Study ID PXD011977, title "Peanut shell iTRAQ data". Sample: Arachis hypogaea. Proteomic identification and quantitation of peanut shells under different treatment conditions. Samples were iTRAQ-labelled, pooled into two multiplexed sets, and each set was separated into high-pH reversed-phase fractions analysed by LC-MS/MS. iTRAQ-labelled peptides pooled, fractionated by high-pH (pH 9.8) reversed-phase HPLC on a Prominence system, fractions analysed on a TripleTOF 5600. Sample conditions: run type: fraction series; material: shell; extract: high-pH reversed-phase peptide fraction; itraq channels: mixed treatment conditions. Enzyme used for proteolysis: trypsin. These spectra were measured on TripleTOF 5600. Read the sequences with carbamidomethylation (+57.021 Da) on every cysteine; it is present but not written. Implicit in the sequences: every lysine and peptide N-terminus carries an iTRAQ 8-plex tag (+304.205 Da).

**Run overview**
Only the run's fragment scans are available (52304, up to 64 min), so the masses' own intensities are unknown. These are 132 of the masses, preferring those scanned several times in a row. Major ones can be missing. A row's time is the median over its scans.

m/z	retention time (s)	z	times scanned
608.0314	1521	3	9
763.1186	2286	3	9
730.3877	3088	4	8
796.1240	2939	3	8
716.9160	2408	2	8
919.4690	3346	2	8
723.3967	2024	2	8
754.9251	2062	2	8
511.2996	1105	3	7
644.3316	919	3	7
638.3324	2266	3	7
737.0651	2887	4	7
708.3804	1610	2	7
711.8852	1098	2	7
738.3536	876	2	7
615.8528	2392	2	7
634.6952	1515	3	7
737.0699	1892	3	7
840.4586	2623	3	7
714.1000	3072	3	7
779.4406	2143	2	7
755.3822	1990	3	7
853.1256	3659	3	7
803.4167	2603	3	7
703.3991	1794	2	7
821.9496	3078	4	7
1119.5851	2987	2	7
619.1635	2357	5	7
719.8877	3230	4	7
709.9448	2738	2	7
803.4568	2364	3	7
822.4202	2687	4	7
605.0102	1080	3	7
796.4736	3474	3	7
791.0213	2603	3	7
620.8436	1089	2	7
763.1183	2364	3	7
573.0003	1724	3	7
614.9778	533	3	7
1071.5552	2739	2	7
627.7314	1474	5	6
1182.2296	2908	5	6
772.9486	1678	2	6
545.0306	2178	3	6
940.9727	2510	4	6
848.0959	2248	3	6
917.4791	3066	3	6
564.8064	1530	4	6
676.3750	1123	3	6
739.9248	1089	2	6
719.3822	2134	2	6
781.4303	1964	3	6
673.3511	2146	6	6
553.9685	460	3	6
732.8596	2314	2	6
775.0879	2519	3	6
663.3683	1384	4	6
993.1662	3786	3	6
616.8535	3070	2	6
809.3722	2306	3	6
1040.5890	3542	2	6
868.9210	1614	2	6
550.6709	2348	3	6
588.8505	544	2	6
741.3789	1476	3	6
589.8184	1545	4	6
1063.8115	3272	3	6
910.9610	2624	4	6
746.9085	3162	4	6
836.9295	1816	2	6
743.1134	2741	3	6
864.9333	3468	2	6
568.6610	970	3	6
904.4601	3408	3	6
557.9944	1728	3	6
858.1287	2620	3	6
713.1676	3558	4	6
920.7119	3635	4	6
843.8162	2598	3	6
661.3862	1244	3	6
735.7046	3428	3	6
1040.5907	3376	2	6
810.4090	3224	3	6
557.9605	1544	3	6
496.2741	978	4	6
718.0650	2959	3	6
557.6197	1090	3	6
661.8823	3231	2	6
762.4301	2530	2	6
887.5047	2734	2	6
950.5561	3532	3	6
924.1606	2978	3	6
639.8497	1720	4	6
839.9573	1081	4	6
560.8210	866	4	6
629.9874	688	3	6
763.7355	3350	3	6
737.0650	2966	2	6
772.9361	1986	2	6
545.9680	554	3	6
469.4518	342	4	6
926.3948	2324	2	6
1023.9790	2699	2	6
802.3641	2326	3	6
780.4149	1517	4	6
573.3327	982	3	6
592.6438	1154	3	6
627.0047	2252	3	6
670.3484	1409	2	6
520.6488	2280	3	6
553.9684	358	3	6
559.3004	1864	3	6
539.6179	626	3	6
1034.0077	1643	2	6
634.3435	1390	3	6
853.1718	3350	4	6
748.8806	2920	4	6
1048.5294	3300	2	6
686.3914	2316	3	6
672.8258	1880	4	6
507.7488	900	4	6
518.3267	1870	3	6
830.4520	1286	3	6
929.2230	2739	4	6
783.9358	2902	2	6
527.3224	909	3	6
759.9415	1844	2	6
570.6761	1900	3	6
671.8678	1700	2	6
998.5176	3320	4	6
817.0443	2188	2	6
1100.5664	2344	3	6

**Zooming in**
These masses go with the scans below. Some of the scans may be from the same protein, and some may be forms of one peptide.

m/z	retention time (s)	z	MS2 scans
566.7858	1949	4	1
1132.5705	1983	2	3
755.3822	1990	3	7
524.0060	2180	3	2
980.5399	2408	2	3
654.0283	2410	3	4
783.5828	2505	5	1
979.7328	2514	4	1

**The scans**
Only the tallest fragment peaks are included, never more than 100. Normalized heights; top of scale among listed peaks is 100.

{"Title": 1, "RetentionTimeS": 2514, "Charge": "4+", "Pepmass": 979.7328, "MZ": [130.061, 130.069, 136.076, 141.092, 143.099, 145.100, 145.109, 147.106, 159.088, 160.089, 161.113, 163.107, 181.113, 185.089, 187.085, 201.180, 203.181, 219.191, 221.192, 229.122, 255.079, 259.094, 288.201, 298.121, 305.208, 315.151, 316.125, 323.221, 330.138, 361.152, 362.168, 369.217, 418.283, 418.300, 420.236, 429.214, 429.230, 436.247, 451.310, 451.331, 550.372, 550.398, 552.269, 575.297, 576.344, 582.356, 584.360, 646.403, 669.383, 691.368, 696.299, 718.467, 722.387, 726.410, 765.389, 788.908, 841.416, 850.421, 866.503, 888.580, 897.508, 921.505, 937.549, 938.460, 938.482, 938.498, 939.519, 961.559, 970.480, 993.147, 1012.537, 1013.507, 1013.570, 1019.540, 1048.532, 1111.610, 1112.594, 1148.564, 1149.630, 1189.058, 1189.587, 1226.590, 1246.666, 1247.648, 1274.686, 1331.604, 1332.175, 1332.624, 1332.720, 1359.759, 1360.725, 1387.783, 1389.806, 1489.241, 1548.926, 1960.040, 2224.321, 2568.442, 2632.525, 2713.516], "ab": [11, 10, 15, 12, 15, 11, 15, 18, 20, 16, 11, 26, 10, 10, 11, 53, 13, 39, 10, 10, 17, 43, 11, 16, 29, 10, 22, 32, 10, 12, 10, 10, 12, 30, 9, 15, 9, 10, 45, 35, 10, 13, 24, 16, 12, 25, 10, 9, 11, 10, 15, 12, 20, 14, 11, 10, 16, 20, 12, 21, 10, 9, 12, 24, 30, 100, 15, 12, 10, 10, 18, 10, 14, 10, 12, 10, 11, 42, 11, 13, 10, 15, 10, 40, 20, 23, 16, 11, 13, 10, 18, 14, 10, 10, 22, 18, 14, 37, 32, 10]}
Sequence: RDDLTNEVLTDGWFHTGDVGEWQPDGSMK picked at isotope +2 (confidence 0.90)
Peak identities:
internal VLTD: 429.230
y(1): 451.310
b(2): 576.344
y(2): 582.356
y(3): 669.383
b(3): 691.368
b(10)-H2O^2+: 722.387
y(4): 726.410
b(11)^2+: 788.908
y(6): 938.498
b(6): 1019.540
y(7)-H2O: 1048.532
b(7): 1148.564
b(18)^2+: 1189.058
b(8): 1247.648
b(9): 1360.725

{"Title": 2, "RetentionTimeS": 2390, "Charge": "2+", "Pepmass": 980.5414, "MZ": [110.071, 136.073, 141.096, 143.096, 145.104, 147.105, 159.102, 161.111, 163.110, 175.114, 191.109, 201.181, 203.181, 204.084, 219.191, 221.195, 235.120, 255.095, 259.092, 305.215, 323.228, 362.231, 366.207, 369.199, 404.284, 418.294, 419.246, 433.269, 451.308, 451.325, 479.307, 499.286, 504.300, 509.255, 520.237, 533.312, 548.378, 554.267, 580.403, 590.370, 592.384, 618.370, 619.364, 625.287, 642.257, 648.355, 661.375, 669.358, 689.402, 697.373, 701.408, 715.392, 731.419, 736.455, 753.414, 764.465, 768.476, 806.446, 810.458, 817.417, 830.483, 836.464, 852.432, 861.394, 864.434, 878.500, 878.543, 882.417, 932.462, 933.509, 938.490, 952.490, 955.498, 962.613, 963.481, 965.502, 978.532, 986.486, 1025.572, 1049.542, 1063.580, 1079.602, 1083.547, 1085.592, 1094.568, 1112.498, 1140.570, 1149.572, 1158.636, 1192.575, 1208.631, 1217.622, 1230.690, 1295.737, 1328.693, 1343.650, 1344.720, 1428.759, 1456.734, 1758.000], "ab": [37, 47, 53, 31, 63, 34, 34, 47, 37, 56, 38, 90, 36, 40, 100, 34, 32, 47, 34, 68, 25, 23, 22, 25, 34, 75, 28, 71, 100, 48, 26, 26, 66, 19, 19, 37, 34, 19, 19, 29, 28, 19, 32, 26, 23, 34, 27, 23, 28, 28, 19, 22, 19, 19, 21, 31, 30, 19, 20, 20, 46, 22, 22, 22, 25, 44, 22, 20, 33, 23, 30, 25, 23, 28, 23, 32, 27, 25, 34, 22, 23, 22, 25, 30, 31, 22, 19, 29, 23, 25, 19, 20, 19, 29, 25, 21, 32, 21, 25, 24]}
Sequence: QALFNFAYSYK (confidence 0.90)
Peak identities:
immonium Y: 136.073
b(1): 433.269
y(1): 451.325
b(2): 504.300
y(3): 701.408
b(4): 764.465
b(5): 878.500
b(6): 1025.572
b(7)-NH3: 1079.602
b(9)-H2O: 1328.693

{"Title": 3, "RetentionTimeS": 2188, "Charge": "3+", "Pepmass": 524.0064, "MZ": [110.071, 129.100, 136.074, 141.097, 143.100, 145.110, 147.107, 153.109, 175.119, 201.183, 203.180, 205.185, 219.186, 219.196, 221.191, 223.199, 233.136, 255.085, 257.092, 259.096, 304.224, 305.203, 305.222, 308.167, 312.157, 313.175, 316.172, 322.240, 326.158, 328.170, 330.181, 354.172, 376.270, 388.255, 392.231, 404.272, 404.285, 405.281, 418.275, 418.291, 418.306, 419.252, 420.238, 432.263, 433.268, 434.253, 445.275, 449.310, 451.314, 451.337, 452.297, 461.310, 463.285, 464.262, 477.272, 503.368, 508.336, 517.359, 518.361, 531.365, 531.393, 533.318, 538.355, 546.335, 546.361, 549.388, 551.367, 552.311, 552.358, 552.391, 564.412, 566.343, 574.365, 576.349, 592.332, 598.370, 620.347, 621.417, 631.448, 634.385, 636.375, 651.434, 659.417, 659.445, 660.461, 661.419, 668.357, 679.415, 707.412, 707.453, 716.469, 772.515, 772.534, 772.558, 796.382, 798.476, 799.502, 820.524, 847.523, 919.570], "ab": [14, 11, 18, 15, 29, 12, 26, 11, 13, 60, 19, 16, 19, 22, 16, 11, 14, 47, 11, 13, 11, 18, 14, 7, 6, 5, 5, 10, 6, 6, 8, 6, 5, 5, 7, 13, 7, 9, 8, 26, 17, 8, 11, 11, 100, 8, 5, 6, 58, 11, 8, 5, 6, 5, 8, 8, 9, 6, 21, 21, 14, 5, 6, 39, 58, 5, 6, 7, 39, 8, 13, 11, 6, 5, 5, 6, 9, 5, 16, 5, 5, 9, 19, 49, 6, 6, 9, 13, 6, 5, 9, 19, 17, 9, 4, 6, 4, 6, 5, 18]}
Sequence: QLLLFVTK (confidence 0.90)
Peak identities:
a(1): 405.281
b(1): 433.268
y(1): 451.314
a(2): 518.361
b(2): 546.361
y(2): 552.358
a(3): 631.448
y(3): 651.434
b(3): 659.445
b(4): 772.515
b(5): 919.570

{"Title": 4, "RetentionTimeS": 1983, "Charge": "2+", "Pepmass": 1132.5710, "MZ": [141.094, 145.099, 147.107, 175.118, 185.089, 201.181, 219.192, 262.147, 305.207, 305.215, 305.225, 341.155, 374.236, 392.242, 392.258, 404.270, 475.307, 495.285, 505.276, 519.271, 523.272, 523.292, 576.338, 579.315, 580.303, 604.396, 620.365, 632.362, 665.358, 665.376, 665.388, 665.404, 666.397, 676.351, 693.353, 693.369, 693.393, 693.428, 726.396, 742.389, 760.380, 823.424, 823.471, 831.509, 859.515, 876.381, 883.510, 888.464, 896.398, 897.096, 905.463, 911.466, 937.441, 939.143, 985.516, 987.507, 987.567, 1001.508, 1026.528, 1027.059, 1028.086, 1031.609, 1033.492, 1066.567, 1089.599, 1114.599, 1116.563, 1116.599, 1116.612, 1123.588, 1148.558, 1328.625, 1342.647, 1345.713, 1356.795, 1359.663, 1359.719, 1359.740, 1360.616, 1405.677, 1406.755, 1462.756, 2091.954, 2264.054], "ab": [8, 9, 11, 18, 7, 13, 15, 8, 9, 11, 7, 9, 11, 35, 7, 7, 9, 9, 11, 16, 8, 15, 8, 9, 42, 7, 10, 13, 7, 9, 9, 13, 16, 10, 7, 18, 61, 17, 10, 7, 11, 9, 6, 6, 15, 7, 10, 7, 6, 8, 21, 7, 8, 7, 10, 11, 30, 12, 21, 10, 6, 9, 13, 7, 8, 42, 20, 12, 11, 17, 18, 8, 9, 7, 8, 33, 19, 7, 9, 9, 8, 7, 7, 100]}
Sequence: SMGLPDQDEGAVQLAWSR (confidence 0.99)
Peak identities:
y(1): 175.118
y(2): 262.147
cleaved tag: 305.215
b(1): 392.242
a(2): 495.285
b(2)-H2O: 505.276
y(4): 519.271
b(2): 523.292
b(3): 580.303
y(5): 632.362
b(4): 693.393
y(6)-H2O: 742.389
b(6): 905.463
y(10): 1116.563
b(8): 1148.558
y(12)-NH3: 1342.647
y(12): 1359.663
b(11): 1405.677

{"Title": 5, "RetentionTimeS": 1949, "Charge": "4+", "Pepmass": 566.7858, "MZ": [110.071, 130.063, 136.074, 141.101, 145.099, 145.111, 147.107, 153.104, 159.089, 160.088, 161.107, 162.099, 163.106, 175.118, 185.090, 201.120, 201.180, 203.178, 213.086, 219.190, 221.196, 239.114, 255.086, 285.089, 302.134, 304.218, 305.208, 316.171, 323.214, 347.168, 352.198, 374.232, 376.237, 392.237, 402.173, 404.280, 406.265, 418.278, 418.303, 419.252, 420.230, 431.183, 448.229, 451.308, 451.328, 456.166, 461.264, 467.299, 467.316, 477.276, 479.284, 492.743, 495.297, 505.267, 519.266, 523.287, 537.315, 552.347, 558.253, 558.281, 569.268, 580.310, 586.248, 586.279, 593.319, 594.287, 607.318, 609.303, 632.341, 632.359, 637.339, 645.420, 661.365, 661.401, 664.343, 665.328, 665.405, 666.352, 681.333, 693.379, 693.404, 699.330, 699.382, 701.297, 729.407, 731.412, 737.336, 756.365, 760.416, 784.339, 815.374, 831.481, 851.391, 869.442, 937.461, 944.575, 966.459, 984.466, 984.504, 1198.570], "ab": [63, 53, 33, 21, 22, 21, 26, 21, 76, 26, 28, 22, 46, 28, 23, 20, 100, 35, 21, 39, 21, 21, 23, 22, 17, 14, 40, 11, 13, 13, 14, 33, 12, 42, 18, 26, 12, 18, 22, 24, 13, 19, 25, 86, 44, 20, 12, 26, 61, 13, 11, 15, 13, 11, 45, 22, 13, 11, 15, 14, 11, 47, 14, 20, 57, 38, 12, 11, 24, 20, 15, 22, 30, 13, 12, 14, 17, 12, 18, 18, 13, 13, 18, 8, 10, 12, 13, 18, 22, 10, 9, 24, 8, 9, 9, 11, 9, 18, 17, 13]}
The same neutral mass as scan 4, at another charge. Shared peaks include that scan's b(1), b(2), b(3), b(4), y(1), y(4) and y(5).
Sequence: SMGLPDQDEGAVQLAWSR (confidence 0.99)
Peak identities:
immonium W: 159.089
y(1): 175.118
b(1): 392.237
y(3): 448.229
a(2): 495.297
b(2)-H2O: 505.267
y(4): 519.266
b(2): 523.287
b(3): 580.310
y(5): 632.359
b(4): 693.379
y(6): 760.416

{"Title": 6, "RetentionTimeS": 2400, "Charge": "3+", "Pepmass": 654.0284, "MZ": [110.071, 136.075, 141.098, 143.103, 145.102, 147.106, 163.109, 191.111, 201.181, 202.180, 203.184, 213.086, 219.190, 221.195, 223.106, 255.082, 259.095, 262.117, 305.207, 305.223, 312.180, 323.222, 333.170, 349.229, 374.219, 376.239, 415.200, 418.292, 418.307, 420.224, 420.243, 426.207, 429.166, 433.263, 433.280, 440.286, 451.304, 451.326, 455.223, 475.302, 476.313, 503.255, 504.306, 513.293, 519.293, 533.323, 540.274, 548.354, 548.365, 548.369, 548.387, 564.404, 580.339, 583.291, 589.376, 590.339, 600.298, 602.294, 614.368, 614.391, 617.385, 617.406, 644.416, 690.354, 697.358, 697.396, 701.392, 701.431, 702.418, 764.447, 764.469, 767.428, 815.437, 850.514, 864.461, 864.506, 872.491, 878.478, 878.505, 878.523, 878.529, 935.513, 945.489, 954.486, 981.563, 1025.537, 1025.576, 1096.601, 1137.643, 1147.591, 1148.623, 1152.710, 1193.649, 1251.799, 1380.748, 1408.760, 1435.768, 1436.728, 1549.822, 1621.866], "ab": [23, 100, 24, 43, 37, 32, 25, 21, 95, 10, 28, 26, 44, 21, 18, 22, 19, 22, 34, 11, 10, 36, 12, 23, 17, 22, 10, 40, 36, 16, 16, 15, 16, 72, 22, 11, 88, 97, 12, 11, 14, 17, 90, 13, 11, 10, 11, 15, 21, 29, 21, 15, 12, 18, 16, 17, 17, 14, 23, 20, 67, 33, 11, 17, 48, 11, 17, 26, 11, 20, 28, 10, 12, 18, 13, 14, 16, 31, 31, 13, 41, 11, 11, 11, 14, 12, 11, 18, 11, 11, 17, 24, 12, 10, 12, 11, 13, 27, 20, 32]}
Same neutral mass as scan 2, in a different charge state and at about the same time. Recurring here: scan 2's b(1), b(2), b(4), b(5), b(6) and y(1).
Sequence: QALFNFAYSYK (confidence 0.99)
Peak identities:
immonium Y: 136.075
b(1): 433.263
y(1): 451.326
a(2): 476.313
b(2): 504.306
y(2): 614.391
b(3): 617.385
b(4): 764.469
a(5): 850.514
y(4): 864.461
b(5): 878.505
y(5): 935.513
b(6): 1025.576
b(7): 1096.601

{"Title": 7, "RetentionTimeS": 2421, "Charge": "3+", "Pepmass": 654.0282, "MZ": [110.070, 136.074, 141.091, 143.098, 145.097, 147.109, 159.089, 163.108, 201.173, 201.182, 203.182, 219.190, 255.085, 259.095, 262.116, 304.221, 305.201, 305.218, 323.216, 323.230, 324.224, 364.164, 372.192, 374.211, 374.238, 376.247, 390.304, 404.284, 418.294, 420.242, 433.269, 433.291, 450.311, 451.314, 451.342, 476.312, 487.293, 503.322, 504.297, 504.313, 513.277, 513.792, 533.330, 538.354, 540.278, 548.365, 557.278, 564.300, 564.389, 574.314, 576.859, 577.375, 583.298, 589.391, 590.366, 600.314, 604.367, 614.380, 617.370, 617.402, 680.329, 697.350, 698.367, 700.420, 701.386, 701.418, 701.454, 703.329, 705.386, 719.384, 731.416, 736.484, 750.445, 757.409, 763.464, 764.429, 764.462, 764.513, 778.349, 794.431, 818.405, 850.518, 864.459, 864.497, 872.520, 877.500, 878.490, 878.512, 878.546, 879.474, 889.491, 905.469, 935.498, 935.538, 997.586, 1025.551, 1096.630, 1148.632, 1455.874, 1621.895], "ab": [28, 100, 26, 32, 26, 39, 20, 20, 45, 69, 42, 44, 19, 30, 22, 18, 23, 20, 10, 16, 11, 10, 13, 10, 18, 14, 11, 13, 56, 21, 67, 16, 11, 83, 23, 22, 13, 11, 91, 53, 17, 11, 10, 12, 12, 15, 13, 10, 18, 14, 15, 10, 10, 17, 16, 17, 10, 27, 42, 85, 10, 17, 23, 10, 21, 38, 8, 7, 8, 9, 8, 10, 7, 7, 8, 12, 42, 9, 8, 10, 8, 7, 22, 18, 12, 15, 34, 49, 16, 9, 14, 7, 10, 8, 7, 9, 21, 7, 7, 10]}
Same precursor as scan 6 and at about the same time. Shared peaks include scan 6's b(1), b(2), b(4), b(5), y(1), y(2) and y(5).
Sequence: QALFNFAYSYK (confidence 0.99)
Peak identities:
immonium Y: 136.074
b(1): 433.269
y(1): 451.314
a(2): 476.312
b(2): 504.313
a(3): 589.391
y(2): 614.380
b(3): 617.402
y(3): 701.418
b(4): 764.462
a(5): 850.518
b(5): 878.512
y(5): 935.498
b(7): 1096.630

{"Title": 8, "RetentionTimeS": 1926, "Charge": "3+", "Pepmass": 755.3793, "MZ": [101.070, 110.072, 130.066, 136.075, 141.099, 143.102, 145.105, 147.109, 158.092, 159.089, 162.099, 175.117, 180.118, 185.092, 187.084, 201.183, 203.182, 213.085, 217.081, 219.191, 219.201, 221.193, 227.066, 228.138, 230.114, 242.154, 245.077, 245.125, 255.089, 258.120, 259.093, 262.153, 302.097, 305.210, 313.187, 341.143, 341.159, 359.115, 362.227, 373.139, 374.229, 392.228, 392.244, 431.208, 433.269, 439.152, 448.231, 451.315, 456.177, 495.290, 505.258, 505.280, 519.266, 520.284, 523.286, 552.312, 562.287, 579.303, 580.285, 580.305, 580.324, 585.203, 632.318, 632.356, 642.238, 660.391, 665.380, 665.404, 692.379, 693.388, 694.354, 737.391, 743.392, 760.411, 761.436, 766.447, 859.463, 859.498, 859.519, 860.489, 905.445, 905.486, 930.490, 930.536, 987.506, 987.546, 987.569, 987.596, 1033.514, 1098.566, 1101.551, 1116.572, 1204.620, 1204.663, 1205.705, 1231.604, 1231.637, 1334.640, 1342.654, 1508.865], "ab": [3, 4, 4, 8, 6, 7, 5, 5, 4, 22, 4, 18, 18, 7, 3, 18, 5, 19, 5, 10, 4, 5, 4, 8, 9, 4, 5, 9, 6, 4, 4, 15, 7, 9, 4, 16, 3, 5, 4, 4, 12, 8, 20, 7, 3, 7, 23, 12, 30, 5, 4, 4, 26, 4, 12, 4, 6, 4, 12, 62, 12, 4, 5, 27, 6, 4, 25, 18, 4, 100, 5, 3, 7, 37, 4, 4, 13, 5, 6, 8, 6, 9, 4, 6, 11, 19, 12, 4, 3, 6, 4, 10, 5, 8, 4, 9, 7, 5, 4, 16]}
Same neutral mass as scan 5, in a different charge state and at about the same time. Recurring here: that scan's b(2), b(3), b(4), y(1), y(3), y(4), y(5) and y(6).
Sequence: SMGLPDQDEGAVQLAWSR (confidence 0.99)
Peak identities:
immonium Q: 101.070
y(1)-NH3: 158.092
immonium W: 159.089
y(1): 175.117
internal PD-CO: 185.092
internal PD: 213.085
internal DE-CO: 217.081
internal DE-H2O: 227.066
internal DE: 245.077
y(2)-NH3: 245.125
y(2): 262.153
internal DEG: 302.097
cleaved tag: 305.210
internal QLA: 313.187
internal PDQ: 341.143
b(1): 392.244
y(3)-NH3: 431.208
y(3): 448.231
a(2): 495.290
b(2)-H2O: 505.280
y(4): 519.266
b(2): 523.286
a(3): 552.312
b(3)-H2O: 562.287
b(3): 580.305
y(5): 632.356
internal PDQDEG: 642.238
b(4): 693.388
y(6)-NH3: 743.392
y(6): 760.411
y(7): 859.463
b(6): 905.486
y(9): 987.546
b(7): 1033.514
y(10)-H2O: 1098.566
y(10): 1116.572
y(11): 1231.604
b(10): 1334.640
y(12)-NH3: 1342.654

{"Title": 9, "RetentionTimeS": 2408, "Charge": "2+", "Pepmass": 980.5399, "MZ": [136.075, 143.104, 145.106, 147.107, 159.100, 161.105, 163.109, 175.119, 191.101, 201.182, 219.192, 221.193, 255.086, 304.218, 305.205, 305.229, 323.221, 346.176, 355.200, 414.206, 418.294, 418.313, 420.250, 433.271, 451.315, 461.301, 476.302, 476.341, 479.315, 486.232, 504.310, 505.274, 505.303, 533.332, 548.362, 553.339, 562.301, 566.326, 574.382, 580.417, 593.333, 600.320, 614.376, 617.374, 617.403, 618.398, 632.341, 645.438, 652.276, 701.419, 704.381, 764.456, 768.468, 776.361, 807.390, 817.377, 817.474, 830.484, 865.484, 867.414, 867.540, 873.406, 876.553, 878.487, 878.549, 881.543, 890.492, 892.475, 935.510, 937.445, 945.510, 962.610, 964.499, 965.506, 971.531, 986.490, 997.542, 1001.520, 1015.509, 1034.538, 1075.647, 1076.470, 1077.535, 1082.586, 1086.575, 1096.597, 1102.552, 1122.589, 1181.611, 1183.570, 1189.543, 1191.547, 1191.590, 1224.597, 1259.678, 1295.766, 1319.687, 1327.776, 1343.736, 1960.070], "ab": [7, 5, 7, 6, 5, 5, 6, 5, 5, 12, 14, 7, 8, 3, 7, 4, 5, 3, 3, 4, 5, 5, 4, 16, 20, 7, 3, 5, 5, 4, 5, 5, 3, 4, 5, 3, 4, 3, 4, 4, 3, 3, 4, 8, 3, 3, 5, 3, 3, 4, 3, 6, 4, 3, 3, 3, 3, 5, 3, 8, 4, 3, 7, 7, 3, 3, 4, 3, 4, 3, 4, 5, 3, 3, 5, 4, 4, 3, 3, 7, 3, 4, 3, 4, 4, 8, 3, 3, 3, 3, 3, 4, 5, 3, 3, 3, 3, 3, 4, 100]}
Same neutral mass as scan 6, at another charge and at about the same time. Shared peaks include that scan's b(1), b(2), b(4), b(5), b(7), y(1), y(2) and y(5).
Sequence: QALFNFAYSYK (confidence 0.99)
Peak identities:
immonium Y: 136.075
b(1): 433.271
y(1): 451.315
b(2): 504.310
y(2): 614.376
b(3): 617.403
y(3): 701.419
b(4): 764.456
b(5): 878.487
y(5): 935.510
precursor-H2O^2+: 971.531
y(6): 1082.586
b(7): 1096.597
b(8): 1259.678
precursor: 1960.070

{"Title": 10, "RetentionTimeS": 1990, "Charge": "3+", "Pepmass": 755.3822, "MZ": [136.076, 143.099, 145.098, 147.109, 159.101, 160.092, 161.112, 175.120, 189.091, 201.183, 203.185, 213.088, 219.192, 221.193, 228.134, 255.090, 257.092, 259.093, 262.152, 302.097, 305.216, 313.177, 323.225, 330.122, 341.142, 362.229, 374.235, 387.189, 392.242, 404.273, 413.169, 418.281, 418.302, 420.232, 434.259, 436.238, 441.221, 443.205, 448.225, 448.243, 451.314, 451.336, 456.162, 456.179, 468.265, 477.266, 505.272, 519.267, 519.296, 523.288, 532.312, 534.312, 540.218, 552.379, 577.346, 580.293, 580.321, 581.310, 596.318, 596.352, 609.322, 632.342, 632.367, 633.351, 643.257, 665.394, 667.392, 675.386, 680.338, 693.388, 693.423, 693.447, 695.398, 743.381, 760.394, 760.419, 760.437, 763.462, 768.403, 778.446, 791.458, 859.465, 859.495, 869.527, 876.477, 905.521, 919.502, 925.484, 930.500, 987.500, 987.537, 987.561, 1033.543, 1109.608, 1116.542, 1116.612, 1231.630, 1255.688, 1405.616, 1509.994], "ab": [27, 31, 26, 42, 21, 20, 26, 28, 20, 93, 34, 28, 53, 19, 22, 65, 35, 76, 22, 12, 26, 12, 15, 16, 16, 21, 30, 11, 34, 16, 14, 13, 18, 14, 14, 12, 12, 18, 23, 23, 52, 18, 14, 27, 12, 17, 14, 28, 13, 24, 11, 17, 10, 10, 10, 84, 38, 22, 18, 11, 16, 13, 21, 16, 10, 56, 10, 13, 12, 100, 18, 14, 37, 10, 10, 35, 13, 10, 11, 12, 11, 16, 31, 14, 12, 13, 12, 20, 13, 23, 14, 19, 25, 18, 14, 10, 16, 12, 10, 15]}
The same neutral mass as scan 4, at another charge and at about the same time. Shared peaks include that scan's b(1), b(2), b(4), y(1), y(2) and y(4).
Sequence: SMGLPDQDEGAVQLAWSR (confidence 0.99)
Peak identities:
y(1): 175.120
y(2): 262.152
b(1): 392.242
y(3): 448.225
b(2)-H2O: 505.272
y(4): 519.267
b(2): 523.288
y(5): 632.342
a(4): 665.394
b(4)-H2O: 675.386
y(12)^2+: 680.338
b(4): 693.388
y(6)-NH3: 743.381
y(6): 760.419
y(7): 859.465
y(8): 930.500
y(9): 987.537
b(7): 1033.543
y(11): 1231.630

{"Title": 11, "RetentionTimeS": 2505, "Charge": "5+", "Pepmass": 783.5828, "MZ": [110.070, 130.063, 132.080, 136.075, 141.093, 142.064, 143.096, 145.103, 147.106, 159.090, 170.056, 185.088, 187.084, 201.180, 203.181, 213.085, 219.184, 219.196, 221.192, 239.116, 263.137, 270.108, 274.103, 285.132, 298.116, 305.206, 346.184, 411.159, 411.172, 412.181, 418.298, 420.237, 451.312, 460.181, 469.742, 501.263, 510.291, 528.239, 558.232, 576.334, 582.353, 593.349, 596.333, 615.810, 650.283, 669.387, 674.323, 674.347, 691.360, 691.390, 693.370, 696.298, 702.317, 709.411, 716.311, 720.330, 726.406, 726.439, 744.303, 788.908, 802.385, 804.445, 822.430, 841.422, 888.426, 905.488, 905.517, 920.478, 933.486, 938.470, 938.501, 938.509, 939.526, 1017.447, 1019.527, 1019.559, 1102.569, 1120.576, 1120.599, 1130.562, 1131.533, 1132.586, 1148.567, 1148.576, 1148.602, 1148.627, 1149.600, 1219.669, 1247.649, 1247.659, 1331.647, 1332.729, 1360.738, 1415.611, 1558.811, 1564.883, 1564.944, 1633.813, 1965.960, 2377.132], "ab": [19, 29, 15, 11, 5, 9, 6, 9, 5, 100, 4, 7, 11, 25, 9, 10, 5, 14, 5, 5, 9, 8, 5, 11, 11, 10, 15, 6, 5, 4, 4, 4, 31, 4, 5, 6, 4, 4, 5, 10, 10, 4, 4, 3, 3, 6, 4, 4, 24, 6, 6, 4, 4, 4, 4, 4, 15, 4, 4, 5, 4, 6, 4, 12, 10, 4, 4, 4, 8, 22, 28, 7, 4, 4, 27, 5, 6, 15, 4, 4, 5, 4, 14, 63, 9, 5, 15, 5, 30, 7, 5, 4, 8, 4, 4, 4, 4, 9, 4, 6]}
Sequence: RDDLTNEVLTDGWFHTGDVGEWQPDGSMK (confidence 0.99)
Peak identities:
immonium H: 110.070
immonium W: 159.090
internal PD: 213.085
internal PDG: 270.108
internal TDG: 274.103
internal FH: 285.132
b(3)^2+: 346.184
internal HTGD: 411.159
y(1): 451.312
internal TDGW: 460.181
y(6)^2+: 469.742
b(6)-H2O^2+: 501.263
b(2): 576.334
y(2): 582.353
b(8)-NH3^2+: 615.810
y(3): 669.387
b(3)-NH3: 674.347
b(3): 691.360
y(4): 726.406
b(11)^2+: 788.908
b(4): 804.445
y(5): 841.422
b(5): 905.488
y(6)-H2O: 920.478
y(6): 938.501
b(6): 1019.527
a(7): 1120.576
b(7)-H2O: 1130.562
b(17)^2+: 1131.533
b(7): 1148.576
b(8): 1247.649
b(21)^2+: 1331.647
a(9): 1332.729
b(9): 1360.738
b(11)-H2O: 1558.811
b(12): 1633.813
b(18): 2377.132

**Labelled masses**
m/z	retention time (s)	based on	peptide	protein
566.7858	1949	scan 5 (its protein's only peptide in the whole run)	SMGLPDQDEGAVQLAWSR	Dienelactone hydrolase domain-containing protein (A0A445A5Z7) (rests on one peptide)
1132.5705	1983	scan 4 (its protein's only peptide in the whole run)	SMGLPDQDEGAVQLAWSR	Dienelactone hydrolase domain-containing protein (A0A445A5Z7) (rests on one peptide)
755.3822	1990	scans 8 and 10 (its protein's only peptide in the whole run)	SMGLPDQDEGAVQLAWSR	Dienelactone hydrolase domain-containing protein (A0A445A5Z7) (rests on one peptide)
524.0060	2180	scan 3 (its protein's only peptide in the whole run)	QLLLFVTK	Protein disulfide-isomerase (A0A445E4K7) (rests on one peptide)
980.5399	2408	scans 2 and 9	QALFNFAYSYK	Long-chain-fatty-acid--CoA ligase (A0A445D6G5)
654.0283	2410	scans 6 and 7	QALFNFAYSYK	Long-chain-fatty-acid--CoA ligase (A0A445D6G5)
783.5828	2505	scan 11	RDDLTNEVLTDGWFHTGDVGEWQPDGSMK	Long-chain-fatty-acid--CoA ligase (A0A445D6G5)
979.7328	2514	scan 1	RDDLTNEVLTDGWFHTGDVGEWQPDGSMK picked at isotope +2	Long-chain-fatty-acid--CoA ligase (A0A445D6G5)

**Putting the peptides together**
- Scans 1, 2, 6, 7, 9 and 11: 2 peptides of Long-chain-fatty-acid--CoA ligase (Ahy_A05g024709, A0A445D6G5). These scans cover residues 356-366 and 496-524 of its 674 residues.